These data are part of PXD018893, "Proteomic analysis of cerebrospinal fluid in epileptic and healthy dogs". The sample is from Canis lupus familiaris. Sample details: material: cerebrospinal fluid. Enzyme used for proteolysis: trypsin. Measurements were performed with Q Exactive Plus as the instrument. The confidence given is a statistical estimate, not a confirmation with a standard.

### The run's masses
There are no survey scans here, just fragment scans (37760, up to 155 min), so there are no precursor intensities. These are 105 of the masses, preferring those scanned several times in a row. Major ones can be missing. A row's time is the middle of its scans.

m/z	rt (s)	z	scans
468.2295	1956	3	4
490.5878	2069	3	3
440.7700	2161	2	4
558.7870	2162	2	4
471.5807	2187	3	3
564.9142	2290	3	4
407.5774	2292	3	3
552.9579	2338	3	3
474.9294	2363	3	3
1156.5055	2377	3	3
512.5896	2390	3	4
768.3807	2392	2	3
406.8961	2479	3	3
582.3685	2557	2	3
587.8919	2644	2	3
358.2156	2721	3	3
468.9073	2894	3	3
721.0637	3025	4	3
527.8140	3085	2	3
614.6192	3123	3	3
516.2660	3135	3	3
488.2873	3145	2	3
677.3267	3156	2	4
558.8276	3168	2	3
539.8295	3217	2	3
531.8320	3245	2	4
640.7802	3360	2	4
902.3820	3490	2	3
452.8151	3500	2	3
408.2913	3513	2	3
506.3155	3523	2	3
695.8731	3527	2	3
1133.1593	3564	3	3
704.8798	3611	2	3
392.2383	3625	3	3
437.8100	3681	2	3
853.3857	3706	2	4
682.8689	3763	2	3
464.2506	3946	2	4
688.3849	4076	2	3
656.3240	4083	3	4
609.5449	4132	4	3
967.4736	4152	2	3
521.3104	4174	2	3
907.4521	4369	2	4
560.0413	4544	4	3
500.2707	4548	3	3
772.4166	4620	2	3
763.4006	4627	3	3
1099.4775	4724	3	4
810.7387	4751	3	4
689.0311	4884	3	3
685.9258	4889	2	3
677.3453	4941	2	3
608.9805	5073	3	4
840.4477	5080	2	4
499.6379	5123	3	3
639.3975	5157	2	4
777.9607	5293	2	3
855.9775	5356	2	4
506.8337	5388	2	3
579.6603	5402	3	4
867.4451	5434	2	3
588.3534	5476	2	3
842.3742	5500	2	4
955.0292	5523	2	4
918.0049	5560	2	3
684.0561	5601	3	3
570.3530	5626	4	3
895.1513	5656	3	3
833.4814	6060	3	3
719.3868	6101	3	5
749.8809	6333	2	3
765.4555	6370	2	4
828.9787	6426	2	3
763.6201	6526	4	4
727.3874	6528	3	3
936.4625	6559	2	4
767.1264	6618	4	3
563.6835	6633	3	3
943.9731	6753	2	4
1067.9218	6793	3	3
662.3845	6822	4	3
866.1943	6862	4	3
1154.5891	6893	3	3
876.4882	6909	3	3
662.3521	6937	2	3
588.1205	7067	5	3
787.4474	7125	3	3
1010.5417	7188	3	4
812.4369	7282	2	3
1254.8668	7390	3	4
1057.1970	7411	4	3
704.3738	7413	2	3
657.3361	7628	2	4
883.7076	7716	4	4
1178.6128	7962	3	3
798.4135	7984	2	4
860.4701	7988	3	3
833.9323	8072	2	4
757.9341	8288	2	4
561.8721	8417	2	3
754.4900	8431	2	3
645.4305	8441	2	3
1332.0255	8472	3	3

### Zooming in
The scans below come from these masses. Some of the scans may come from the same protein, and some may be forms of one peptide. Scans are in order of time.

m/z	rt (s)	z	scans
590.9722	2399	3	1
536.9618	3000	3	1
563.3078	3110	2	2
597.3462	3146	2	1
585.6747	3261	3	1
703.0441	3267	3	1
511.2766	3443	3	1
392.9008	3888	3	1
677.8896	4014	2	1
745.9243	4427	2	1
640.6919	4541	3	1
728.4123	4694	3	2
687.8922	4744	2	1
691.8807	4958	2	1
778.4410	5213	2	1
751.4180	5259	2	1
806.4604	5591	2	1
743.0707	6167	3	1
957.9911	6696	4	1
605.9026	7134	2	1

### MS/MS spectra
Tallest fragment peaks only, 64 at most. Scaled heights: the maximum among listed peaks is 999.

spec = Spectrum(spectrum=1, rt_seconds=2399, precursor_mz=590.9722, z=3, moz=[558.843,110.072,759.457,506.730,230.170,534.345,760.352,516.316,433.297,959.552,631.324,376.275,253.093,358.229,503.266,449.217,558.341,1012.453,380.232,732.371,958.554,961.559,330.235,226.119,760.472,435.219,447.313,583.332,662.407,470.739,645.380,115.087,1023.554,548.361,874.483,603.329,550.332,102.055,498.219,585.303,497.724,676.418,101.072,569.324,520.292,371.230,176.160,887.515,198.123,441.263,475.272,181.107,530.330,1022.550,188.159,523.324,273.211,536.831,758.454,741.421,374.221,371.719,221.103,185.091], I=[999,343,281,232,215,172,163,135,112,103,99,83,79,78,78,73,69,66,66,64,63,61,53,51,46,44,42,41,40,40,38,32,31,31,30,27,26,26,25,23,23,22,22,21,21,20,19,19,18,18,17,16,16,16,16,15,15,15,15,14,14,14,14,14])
Proposed peptide: (+229.16)-SGEQEHDPQTGK(+229.16) (high)
Ion assignments: 101.072: immonium Q | 102.055: immonium E | 110.072: immonium H | 230.170: cleaved tag | 371.230: y5-H2O++ | 371.719: y5-NH3++ | 374.221: b2 | 376.275: y1 | 380.232: y5++ | 433.297: y2 | 449.217: b6++ | 475.272: a3 | 497.724: b7-H2O++ | 498.219: b7-NH3++ | 503.266: b3 | 506.730: b7++ | 534.345: y3 | 585.303: precursor-NH3+++ | 603.329: a4 | 631.324: b4 | 645.380: y4-NH3 | 662.407: y4 | 759.457: y5 | 874.483: y6 | 1012.453: b7

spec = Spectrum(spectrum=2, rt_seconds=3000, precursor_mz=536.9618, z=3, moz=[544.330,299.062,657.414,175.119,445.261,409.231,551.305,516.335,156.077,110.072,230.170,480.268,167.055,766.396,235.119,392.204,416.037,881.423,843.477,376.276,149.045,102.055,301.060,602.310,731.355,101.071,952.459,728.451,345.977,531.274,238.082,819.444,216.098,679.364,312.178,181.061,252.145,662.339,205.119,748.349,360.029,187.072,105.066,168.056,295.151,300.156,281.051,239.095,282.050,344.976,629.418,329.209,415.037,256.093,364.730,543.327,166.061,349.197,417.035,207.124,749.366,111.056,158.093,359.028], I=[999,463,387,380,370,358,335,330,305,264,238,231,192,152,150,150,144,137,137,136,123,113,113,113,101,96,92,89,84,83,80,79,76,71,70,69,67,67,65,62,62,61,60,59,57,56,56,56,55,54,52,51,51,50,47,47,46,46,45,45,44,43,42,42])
Proposed peptide: (+229.16)-GTGVIADSQAAPHR (high)
Ion assignments: 101.071: immonium Q | 110.072: immonium H | 158.093: y1-NH3 | 175.119: y1 | 187.072: internal-AD | 205.119: y3++ | 207.124: internal-PH-CO | 216.098: internal-SQ | 230.170: cleaved tag | 235.119: internal-PH | 295.151: y2-NH3 | 300.156: internal-IAD | 312.178: y2 | 392.204: y3-NH3 | 409.231: y3 | 445.261: b3 | 480.268: y4 | 516.335: a4 | 544.330: b4 | 551.305: y5 | 602.310: y12-H2O++ | 629.418: a5 | 657.414: b5 | 662.339: y6-NH3 | 679.364: y6 | 728.451: b6 | 749.366: y7-NH3 | 766.396: y7 | 843.477: b7 | 881.423: y8 | 952.459: y9

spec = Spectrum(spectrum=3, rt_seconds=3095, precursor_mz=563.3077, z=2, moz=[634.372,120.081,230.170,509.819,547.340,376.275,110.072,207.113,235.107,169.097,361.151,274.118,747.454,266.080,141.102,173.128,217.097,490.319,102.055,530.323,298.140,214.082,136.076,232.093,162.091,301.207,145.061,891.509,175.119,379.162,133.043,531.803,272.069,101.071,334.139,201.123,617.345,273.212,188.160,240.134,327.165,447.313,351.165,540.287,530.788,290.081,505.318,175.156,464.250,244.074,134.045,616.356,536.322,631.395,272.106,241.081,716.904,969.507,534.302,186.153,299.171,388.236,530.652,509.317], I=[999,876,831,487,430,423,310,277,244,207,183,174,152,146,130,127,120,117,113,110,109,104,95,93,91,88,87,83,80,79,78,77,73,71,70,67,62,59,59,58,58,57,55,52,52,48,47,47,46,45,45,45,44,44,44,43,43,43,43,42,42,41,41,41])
Proposed peptide: FSGSISGNK(+229.16) (high)
Ion assignments: 120.081: immonium F | 145.061: internal-SG | 173.128: internal-SI-CO | 201.123: internal-SI | 207.113: a2 | 214.082: internal-SGS-H2O | 217.097: b2-H2O | 230.170: cleaved tag | 232.093: internal-SGS | 235.107: b2 | 274.118: b3-H2O | 351.165: a4 | 361.151: b4-H2O | 376.275: y1 | 379.162: b4 | 490.319: y2 | 547.340: y3 | 616.356: y4-H2O | 617.345: y4-NH3 | 634.372: y4 | 747.454: y5 | 891.509: y7

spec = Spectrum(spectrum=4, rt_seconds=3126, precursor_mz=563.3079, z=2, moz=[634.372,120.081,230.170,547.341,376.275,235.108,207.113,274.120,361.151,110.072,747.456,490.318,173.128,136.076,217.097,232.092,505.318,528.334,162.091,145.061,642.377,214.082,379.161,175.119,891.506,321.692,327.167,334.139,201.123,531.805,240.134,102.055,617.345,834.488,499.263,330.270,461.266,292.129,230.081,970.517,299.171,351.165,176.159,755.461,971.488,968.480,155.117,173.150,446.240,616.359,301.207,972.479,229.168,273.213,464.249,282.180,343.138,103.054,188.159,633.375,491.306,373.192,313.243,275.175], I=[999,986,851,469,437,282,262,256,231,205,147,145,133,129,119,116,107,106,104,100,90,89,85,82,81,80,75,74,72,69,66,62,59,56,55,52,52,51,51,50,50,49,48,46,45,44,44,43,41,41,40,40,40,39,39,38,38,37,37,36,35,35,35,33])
Same precursor as scan 3. Shared peaks include that scan's b2, b4, y1, y2, y3, y4, y5 and y7.
Proposed peptide: FSGSISGNK(+229.16) (high)
Ion assignments: 120.081: immonium F | 145.061: internal-SG | 173.128: internal-SI-CO | 201.123: internal-SI | 207.113: a2 | 214.082: internal-SGS-H2O | 217.097: b2-H2O | 230.170: cleaved tag | 232.092: internal-SGS | 235.108: b2 | 274.120: b3-H2O | 292.129: b3 | 351.165: a4 | 361.151: b4-H2O | 376.275: y1 | 379.161: b4 | 490.318: y2 | 547.341: y3 | 616.359: y4-H2O | 617.345: y4-NH3 | 634.372: y4 | 747.456: y5 | 834.488: y6 | 891.506: y7

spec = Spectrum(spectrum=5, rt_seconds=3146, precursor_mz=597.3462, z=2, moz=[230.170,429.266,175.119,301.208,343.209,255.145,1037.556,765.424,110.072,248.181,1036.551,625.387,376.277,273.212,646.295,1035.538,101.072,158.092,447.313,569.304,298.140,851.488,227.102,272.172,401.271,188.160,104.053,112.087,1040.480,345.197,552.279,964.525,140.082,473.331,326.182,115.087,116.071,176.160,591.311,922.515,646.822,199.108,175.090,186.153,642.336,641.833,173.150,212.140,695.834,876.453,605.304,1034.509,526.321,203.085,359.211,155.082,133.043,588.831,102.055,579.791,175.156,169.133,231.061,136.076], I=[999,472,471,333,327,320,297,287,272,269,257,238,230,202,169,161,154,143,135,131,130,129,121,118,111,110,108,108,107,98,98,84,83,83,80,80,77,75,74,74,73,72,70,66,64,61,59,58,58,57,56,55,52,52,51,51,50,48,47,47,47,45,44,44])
Proposed peptide: (+229.16)-AQPVPEAPR (high)
Ion assignments: 101.072: immonium Q | 102.055: immonium E | 112.087: immonium R-NH3 | 158.092: y1-NH3 | 175.119: y1 | 199.108: internal-PE-CO | 227.102: internal-PE | 230.170: cleaved tag | 255.145: y2-NH3 | 272.172: y2 | 273.212: a1 | 298.140: internal-PEA | 301.208: b1 | 326.182: y3-NH3 | 343.209: y3 | 401.271: a2 | 429.266: b2 | 526.321: b3 | 552.279: y5-NH3 | 569.304: y5 | 588.831: precursor-NH3++ | 591.311: internal-PVPEAP | 625.387: b4 | 765.424: y7 | 851.488: b6 | 876.453: y8-NH3 | 922.515: b7

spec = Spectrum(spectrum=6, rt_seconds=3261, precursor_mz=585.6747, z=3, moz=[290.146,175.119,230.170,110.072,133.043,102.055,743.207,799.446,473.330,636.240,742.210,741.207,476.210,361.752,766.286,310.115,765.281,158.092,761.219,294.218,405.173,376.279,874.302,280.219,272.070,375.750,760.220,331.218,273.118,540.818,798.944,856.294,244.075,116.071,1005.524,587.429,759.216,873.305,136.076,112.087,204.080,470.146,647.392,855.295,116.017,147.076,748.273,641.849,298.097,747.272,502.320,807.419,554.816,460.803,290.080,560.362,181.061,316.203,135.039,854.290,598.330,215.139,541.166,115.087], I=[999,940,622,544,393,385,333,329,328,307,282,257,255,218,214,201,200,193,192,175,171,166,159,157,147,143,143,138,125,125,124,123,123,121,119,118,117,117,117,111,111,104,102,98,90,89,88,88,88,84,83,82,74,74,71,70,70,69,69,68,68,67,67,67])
Proposed peptide: (+229.16)-K(+229.16)YPTC(+57.02)SSPK(+229.16) (fairly high)
Ion assignments: 133.043: immonium C(cam) | 136.076: immonium Y | 230.170: cleaved tag | 294.218: b1++ | 375.750: b2++ | 376.279: y1 | 473.330: y2 | 554.816: b5++ | 560.362: y3 | 587.429: b1 | 598.330: b6++ | 641.849: b7++ | 647.392: y4 | 807.419: y5 | 1005.524: y7

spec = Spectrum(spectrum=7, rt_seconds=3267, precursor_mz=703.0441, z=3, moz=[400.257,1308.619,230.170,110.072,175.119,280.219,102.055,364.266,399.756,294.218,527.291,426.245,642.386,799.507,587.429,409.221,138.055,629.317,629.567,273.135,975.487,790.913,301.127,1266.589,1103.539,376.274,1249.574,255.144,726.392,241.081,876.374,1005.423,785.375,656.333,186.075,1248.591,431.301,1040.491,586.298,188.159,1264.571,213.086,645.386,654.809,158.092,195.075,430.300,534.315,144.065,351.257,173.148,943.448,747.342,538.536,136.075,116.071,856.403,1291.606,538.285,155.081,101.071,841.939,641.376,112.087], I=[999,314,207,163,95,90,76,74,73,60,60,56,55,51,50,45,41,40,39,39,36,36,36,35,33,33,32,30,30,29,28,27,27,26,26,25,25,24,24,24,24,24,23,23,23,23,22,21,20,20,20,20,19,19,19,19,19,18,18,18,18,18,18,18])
Proposed peptide: (+229.16)-K(+229.16)PDPGGGPSAEETPGPR (high)
Ion assignments: 102.055: immonium E | 112.087: immonium R-NH3 | 155.081: internal-PG | 158.092: y1-NH3 | 175.119: y1 | 213.086: internal-PD | 230.170: cleaved tag | 255.144: y2-NH3 | 294.218: b1++ | 400.257: b3++ | 409.221: y4-NH3 | 426.245: y4 | 527.291: y5 | 534.315: b7++ | 587.429: b1 | 654.809: y14++ | 656.333: y6 | 726.392: b11++ | 785.375: y7 | 790.913: b12++ | 799.507: b3 | 856.403: y8 | 943.448: y9 | 1040.491: y10 | 1291.606: y14-NH3 | 1308.619: y14

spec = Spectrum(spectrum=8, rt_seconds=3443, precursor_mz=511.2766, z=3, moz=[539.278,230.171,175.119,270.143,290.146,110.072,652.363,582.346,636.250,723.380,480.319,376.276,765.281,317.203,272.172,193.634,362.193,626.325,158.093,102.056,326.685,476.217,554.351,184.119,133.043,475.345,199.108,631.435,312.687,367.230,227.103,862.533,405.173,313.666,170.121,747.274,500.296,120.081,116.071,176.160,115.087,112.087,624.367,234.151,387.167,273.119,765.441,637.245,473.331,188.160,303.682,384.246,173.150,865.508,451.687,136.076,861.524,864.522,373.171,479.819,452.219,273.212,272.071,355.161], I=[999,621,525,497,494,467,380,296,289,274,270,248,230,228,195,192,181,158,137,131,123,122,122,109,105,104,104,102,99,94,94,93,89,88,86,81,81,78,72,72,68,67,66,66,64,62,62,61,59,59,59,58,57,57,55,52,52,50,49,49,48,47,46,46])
Proposed peptide: (+229.16)-SPPAPEPPQEPR with an M+1 precursor (high)
Ion assignments: 102.056: immonium E | 112.087: immonium R-NH3 | 158.093: y1-NH3 | 175.119: y1 | 230.171: cleaved tag | 272.172: y2 | 313.666: y5++ | 317.203: b1 | 355.161: internal-PQE | 362.193: y6++ | 554.351: a4 | 582.346: b4 | 626.325: y5 | 723.380: y6

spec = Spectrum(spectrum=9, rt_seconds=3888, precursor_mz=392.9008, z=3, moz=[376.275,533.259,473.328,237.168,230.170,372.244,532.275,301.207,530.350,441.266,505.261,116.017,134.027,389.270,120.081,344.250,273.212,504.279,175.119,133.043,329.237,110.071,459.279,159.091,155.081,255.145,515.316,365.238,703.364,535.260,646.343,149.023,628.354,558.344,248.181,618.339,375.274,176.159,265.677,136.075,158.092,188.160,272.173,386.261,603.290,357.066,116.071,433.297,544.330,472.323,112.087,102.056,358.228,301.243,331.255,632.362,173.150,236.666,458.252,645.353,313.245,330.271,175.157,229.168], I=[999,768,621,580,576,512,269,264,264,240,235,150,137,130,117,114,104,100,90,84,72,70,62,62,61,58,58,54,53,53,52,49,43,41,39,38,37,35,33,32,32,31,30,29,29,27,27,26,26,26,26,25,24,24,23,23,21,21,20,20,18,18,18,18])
Proposed peptide: (+229.16)-VMADGPK(+229.16) with an M+1 precursor (medium)
Ion assignments: 230.170: cleaved tag | 237.168: y2++ | 265.677: y3++ | 301.243: a1 | 329.237: b1 | 376.275: y1 | 473.328: y2 | 530.350: y3 | 628.354: y4-NH3 | 646.343: b4 | 703.364: b5

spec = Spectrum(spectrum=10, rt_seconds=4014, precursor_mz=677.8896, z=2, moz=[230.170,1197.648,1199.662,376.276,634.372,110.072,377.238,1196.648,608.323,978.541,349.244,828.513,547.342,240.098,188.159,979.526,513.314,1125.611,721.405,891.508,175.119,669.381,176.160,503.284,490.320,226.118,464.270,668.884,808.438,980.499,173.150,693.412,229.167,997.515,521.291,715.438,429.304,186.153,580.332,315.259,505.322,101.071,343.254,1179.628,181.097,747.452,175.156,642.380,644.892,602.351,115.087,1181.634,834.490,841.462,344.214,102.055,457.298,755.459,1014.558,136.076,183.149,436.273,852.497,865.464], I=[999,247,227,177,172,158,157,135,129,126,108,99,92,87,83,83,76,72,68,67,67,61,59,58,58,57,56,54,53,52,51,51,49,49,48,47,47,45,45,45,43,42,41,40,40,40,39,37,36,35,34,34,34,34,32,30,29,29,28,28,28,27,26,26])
Compared with scan 4, this peptide measures about 229.16 Da heavier. Recurring here: that scan's y1, y2, y3, y4, y5, y6 and y7. Moved by the same mass: that scan's b2 to 464.270, b3 to 521.291, b4 to 608.323.
Proposed peptide: (+229.16)-FSGSISGNK(+229.16) (high)
Ion assignments: 230.170: cleaved tag | 349.244: a1 | 376.276: y1 | 377.238: b1 | 436.273: a2 | 464.270: b2 | 490.320: y2 | 503.284: b3-H2O | 521.291: b3 | 547.342: y3 | 580.332: a4 | 608.323: b4 | 634.372: y4 | 668.884: precursor-H2O++ | 669.381: precursor-NH3++ | 693.412: a5 | 721.405: b5 | 747.452: y5 | 808.438: b6 | 834.490: y6 | 865.464: b7 | 891.508: y7 | 978.541: y8

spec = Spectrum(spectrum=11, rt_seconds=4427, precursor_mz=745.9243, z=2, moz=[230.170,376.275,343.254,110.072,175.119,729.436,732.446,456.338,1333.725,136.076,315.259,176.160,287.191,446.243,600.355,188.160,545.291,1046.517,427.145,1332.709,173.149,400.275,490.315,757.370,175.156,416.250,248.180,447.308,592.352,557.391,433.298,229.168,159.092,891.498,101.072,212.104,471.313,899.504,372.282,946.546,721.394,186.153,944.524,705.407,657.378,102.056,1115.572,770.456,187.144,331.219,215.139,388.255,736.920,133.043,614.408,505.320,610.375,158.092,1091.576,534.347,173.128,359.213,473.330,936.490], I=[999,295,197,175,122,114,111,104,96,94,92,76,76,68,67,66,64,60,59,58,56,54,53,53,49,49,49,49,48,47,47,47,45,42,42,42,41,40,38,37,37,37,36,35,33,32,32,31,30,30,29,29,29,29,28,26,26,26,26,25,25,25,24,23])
Proposed peptide: (+229.16)-GLAEGLESEK(+229.16) (high)
Ion assignments: 102.056: immonium E | 230.170: cleaved tag | 287.191: b1 | 372.282: a2 | 376.275: y1 | 400.275: b2 | 471.313: b3 | 505.320: y2 | 592.352: y3 | 600.355: b4 | 657.378: b5 | 721.394: y4 | 736.920: precursor-H2O++ | 770.456: b6 | 891.498: y6 | 899.504: b7 | 1091.576: y8 | 1115.572: b9

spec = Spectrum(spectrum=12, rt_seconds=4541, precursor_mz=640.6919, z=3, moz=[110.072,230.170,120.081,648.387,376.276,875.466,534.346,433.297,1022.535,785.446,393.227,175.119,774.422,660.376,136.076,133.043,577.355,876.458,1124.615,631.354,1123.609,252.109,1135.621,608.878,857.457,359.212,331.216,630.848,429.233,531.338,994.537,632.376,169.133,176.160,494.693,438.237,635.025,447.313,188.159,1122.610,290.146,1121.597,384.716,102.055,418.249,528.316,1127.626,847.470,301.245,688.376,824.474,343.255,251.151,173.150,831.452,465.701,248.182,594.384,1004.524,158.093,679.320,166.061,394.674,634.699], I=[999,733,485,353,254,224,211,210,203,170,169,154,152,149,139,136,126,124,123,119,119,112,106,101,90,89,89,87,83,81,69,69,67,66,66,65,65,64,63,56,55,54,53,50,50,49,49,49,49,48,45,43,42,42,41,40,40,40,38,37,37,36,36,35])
Proposed peptide: (+229.16)-TSLENTFIHNTGK(+229.16) (high)
Ion assignments: 102.055: immonium E | 110.072: immonium H | 120.081: immonium F | 230.170: cleaved tag | 251.151: internal-IH | 252.109: internal-HN | 331.216: b1 | 376.276: y1 | 384.716: y5-NH3++ | 393.227: y5++ | 418.249: b2 | 433.297: y2 | 531.338: b3 | 534.346: y3 | 630.848: y9++ | 631.354: y9++ iso1 | 648.387: y4 | 660.376: b4 | 774.422: b5 | 785.446: y5 | 847.470: a6 | 857.457: b6-H2O | 875.466: b6 | 994.537: a7 | 1004.524: b7-H2O | 1022.535: b7 | 1135.621: b8

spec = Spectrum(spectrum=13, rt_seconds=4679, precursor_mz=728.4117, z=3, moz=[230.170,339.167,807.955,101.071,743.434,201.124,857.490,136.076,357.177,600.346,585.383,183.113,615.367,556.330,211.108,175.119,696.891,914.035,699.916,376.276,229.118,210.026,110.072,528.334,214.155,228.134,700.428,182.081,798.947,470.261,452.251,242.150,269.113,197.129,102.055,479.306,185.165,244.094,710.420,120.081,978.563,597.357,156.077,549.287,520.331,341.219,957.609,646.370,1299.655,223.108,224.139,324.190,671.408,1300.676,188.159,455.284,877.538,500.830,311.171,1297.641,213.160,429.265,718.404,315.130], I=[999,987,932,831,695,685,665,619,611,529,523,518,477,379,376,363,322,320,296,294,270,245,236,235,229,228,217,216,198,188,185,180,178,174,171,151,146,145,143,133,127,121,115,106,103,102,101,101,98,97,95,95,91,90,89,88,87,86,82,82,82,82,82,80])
Proposed peptide: no confident match

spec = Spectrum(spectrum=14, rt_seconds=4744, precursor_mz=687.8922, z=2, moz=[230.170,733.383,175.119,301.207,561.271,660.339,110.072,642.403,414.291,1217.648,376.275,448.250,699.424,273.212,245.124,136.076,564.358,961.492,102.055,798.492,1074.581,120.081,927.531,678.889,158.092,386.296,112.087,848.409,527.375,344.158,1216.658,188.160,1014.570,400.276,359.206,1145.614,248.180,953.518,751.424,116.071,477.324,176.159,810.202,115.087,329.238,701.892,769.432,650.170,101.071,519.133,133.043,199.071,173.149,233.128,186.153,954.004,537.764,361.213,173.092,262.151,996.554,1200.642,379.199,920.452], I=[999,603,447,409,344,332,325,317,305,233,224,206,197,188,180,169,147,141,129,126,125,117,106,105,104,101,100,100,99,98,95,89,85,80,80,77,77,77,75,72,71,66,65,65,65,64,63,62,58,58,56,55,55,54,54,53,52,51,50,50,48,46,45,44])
Proposed peptide: (+229.16)-AIIDGVESVSR (high)
Ion assignments: 102.055: immonium E | 112.087: immonium R-NH3 | 158.092: y1-NH3 | 175.119: y1 | 230.170: cleaved tag | 245.124: y2-NH3 | 262.151: y2 | 273.212: a1 | 301.207: b1 | 386.296: a2 | 414.291: b2 | 448.250: y4 | 527.375: b3 | 642.403: b4 | 678.889: precursor-H2O++ | 699.424: b5 | 733.383: y7 | 798.492: b6 | 848.409: y8 | 927.531: b7 | 961.492: y9 | 996.554: b8-H2O | 1014.570: b8 | 1074.581: y10

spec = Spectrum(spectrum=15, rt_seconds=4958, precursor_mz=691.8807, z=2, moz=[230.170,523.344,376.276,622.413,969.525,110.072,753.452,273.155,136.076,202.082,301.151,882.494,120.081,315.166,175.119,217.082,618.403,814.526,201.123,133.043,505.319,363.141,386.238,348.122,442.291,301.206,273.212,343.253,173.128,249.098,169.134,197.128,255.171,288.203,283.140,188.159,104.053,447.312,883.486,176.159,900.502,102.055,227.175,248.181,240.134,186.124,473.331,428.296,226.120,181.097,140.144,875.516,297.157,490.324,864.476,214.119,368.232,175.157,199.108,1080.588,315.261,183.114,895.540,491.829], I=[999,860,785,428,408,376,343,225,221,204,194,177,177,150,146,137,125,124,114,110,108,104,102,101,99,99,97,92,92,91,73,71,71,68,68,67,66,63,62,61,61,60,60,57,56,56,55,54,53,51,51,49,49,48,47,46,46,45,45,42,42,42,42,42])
Proposed peptide: LSGGVSEMVFK(+229.16) (high)
Ion assignments: 102.055: immonium E | 104.053: immonium M | 120.081: immonium F | 173.128: a2 | 183.114: b2-H2O | 201.123: b2 | 202.082: internal-SGG | 214.119: internal-GGV | 217.082: internal-SE | 230.170: cleaved tag | 240.134: b3-H2O | 297.157: b4-H2O | 301.151: internal-SGGV | 315.166: b4 | 348.122: internal-SEM | 376.276: y1 | 523.344: y2 | 622.413: y3 | 753.452: y4 | 864.476: y5-H2O | 882.494: y5 | 969.525: y6

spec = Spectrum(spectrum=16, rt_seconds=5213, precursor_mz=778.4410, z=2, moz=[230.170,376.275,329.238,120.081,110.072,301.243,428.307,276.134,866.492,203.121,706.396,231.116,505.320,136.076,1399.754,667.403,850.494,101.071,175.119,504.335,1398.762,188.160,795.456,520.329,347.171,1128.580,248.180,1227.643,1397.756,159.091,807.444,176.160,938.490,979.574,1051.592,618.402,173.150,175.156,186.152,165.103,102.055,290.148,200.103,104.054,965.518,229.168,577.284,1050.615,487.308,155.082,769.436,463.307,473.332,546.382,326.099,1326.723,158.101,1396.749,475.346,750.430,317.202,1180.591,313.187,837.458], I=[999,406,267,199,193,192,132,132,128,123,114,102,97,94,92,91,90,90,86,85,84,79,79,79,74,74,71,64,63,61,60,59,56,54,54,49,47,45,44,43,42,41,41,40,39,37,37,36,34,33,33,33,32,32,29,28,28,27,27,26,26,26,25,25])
Proposed peptide: (+229.16)-VVYDTMIEK(+229.16) (high)
Ion assignments: 102.055: immonium E | 104.054: immonium M | 136.076: immonium Y | 230.170: cleaved tag | 301.243: a1 | 329.238: b1 | 376.275: y1 | 428.307: b2 | 487.308: y2-H2O | 505.320: y2 | 618.402: y3 | 706.396: b4 | 769.436: precursor-H2O++ | 807.444: b5 | 850.494: y5 | 938.490: b6 | 965.518: y6 | 1128.580: y7 | 1227.643: y8

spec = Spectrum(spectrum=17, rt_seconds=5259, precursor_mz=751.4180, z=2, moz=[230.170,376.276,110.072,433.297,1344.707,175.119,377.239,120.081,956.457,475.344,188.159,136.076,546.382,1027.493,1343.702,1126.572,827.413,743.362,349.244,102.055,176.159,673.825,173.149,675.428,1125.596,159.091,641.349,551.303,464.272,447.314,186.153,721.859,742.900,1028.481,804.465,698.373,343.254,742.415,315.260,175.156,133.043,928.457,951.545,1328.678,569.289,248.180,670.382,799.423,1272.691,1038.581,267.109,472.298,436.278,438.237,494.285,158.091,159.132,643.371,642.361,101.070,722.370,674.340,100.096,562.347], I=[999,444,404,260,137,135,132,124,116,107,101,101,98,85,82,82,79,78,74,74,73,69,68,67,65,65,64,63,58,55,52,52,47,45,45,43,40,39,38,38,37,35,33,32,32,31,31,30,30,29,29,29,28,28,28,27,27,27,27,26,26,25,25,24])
Proposed peptide: (+229.16)-FSSFEEAVK(+229.16) (high)
Ion assignments: 102.055: immonium E | 120.081: immonium F | 230.170: cleaved tag | 349.244: a1 | 376.276: y1 | 377.239: b1 | 436.278: a2 | 464.272: b2 | 475.344: y2 | 546.382: y3 | 551.303: b3 | 675.428: y4 | 698.373: b4 | 742.415: precursor-H2O++ | 742.900: precursor-NH3++ | 799.423: a5 | 804.465: y5 | 827.413: b5 | 928.457: a6 | 951.545: y6 | 956.457: b6 | 1027.493: b7 | 1125.596: y8 | 1126.572: b8

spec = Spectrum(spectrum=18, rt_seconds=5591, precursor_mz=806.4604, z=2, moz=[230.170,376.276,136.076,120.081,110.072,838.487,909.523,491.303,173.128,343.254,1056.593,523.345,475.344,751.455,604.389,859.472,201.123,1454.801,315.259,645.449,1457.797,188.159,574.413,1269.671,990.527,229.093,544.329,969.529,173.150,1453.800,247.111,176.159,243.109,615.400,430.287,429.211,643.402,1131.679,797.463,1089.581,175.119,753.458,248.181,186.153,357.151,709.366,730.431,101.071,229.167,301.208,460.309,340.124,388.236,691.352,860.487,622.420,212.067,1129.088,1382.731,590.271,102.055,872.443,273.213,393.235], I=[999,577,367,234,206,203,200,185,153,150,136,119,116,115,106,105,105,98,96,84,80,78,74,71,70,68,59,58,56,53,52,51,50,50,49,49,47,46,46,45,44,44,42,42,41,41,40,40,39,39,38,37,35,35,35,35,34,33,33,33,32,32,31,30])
Against scan 15, this peptide measures about 229.16 Da heavier. Recurring here: scan 15's y1, y2, y3, y4 and y6. Shifted by that mass: that scan's b2 to 430.287, b4 to 544.329.
Proposed peptide: (+229.16)-LSGGVSEMVFK(+229.16) (high)
Ion assignments: 102.055: immonium E | 120.081: immonium F | 230.170: cleaved tag | 315.259: a1 | 343.254: b1 | 376.276: y1 | 430.287: b2 | 523.345: y2 | 544.329: b4 | 615.400: a5 | 622.420: y3 | 643.402: b5 | 730.431: b6 | 753.458: y4 | 797.463: precursor-H2O++ | 859.472: b7 | 969.529: y6 | 1089.581: b9 | 1269.671: y10

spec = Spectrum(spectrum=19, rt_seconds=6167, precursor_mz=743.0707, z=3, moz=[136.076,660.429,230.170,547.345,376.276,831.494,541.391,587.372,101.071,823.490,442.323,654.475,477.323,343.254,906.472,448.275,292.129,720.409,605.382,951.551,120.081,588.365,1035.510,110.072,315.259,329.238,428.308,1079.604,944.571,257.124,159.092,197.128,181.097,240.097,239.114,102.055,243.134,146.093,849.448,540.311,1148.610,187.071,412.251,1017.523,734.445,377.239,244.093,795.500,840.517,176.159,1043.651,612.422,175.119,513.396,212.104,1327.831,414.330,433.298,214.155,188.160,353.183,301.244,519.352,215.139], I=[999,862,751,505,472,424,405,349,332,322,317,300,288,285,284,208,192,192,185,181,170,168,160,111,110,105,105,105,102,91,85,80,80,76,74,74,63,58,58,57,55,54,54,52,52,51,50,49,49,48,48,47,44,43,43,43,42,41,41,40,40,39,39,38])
Proposed peptide: (+229.16)-FAVLYQQLEGEDQTK(+229.16) (high)
Ion assignments: 101.071: immonium Q | 102.055: immonium E | 120.081: immonium F | 136.076: immonium Y | 187.071: internal-EG | 215.139: internal-LE-CO | 230.170: cleaved tag | 243.134: internal-LE | 244.093: internal-DQ | 257.124: internal-QQ | 292.129: internal-YQ | 376.276: y1 | 377.239: b1 | 448.275: b2 | 477.323: y2 | 519.352: a3 | 547.345: b3 | 587.372: y3-H2O | 605.382: y3 | 660.429: b4 | 720.409: y4 | 795.500: a5 | 823.490: b5 | 849.448: y5 | 906.472: y6 | 951.551: b6 | 1035.510: y7 | 1079.604: b7 | 1148.610: y8
Probable second peptide in the scan: (+229.16)-LVVLPFPNK(+229.16), charge 2, m/z 742.98; its peaks: 442.323: b2 | 541.391: b3 | 654.475: b4 | 831.494: y5 | 944.571: y6 | 1043.651: y7

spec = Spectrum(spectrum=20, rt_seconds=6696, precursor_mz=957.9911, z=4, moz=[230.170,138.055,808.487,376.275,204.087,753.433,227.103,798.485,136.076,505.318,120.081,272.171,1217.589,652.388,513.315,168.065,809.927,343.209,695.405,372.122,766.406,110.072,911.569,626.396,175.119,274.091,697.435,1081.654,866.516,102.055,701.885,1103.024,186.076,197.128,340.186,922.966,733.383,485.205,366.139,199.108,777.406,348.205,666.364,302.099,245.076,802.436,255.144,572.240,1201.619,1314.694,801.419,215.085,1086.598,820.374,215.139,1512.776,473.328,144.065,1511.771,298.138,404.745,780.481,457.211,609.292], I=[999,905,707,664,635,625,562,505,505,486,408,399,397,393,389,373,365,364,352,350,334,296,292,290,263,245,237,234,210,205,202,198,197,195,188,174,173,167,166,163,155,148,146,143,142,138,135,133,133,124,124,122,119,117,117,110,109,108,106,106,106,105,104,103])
Proposed peptide: (+229.16)-SQLHLPGPAGSGAESPEASSDLGEDEGLLTALGLAPR (fairly high)
Ion assignments: 102.055: immonium E | 110.072: immonium H | 175.119: y1 | 230.170: cleaved tag | 255.144: y2-NH3 | 272.171: y2 | 298.138: internal-PEA | 302.099: internal-GED | 343.209: y3 | 348.205: b4++ | 404.745: b5++ | 513.315: y5 | 626.396: y6 | 666.364: b12++ | 695.405: b4 | 697.435: y7 | 701.885: b13++ | 766.406: b14++ | 780.481: y8-H2O | 798.485: y8 | 801.419: b15-NH3++ | 808.487: b5 | 809.927: b15++ | 911.569: y9 | 922.966: b17++ | 1103.024: b21++ | 1314.694: b12-NH3

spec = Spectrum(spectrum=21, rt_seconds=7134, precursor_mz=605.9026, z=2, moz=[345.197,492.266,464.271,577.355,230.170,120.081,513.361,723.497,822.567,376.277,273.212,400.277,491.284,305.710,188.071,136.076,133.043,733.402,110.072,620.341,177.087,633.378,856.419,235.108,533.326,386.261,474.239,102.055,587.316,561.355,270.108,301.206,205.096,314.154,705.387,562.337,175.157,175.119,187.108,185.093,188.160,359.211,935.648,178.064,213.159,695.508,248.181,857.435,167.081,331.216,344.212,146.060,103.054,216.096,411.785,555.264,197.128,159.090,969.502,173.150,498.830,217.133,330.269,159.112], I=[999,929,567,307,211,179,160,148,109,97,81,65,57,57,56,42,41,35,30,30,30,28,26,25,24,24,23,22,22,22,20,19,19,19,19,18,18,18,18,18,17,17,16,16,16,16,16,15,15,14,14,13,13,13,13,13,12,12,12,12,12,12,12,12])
Proposed peptide: (+229.16)-AVIPLVIVSA (fairly high)
Ion assignments: 177.087: y2 | 230.170: cleaved tag | 273.212: a1 | 301.206: b1 | 400.277: b2 | 513.361: b3 | 723.497: b5 | 822.567: b6 | 935.648: b7

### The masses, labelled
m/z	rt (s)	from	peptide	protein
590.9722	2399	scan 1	(+229.16)-SGEQEHDPQTGK(+229.16)	PTPRZ1
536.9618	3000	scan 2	(+229.16)-GTGVIADSQAAPHR	PTPRZ1
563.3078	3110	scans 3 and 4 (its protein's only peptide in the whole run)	FSGSISGNK(+229.16)	Ig-like domain-containing protein (A0A8I3Q8T5) (rests on one peptide)
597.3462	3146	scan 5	(+229.16)-AQPVPEAPR	C9H17orf58
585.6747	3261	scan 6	(+229.16)-K(+229.16)YPTC(+57.02)SSPK(+229.16)	PTPRZ1
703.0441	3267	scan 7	(+229.16)-K(+229.16)PDPGGGPSAEETPGPR	C9H17orf58
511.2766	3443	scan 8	(+229.16)-SPPAPEPPQEPR with an M+1 precursor	PTPRZ1
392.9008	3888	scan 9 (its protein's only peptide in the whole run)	(+229.16)-VMADGPK(+229.16) with an M+1 precursor (uncertain)	SIK2, if the peptide is right (rests on one peptide)
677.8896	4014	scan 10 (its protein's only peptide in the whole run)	(+229.16)-FSGSISGNK(+229.16)	Ig-like domain-containing protein (A0A8I3Q8T5) (rests on one peptide)
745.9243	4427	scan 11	(+229.16)-GLAEGLESEK(+229.16)	PTPRZ1
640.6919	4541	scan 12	(+229.16)-TSLENTFIHNTGK(+229.16)	PTPRZ1
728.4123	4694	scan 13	unknown	-
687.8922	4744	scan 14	(+229.16)-AIIDGVESVSR	PTPRZ1
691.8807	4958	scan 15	LSGGVSEMVFK(+229.16)	PTPRZ1
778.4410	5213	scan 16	(+229.16)-VVYDTMIEK(+229.16)	PTPRZ1
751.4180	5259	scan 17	(+229.16)-FSSFEEAVK(+229.16)	PTPRZ1
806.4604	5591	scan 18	(+229.16)-LSGGVSEMVFK(+229.16)	PTPRZ1
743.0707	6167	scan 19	(+229.16)-FAVLYQQLEGEDQTK(+229.16)	PTPRZ1
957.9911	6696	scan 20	(+229.16)-SQLHLPGPAGSGAESPEASSDLGEDEGLLTALGLAPR	PTPRZ1
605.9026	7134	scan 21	(+229.16)-AVIPLVIVSA	PTPRZ1

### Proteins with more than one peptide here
- Scans 1, 2, 6, 8, 11, 12, 14, 15, 16, 17, 18, 19, 20 and 21: 13 peptides of Receptor-type tyrosine-protein phosphatase zeta (PTPRZ1, A0A8P0SX60). These scans cover residues 83-91, 119-131, 143-153, 194-202, 226-236, 368-391, 550-586, 1486-1499, 1504-1527, 1625-1634 and 1636-1645 of its 2314 residues.
- Scans 5 and 7: 2 peptides of Chromosome 9 C17orf58 homolog (C9H17orf58, A0A8P0TL09). These scans cover residues 156-181 of its 460 residues.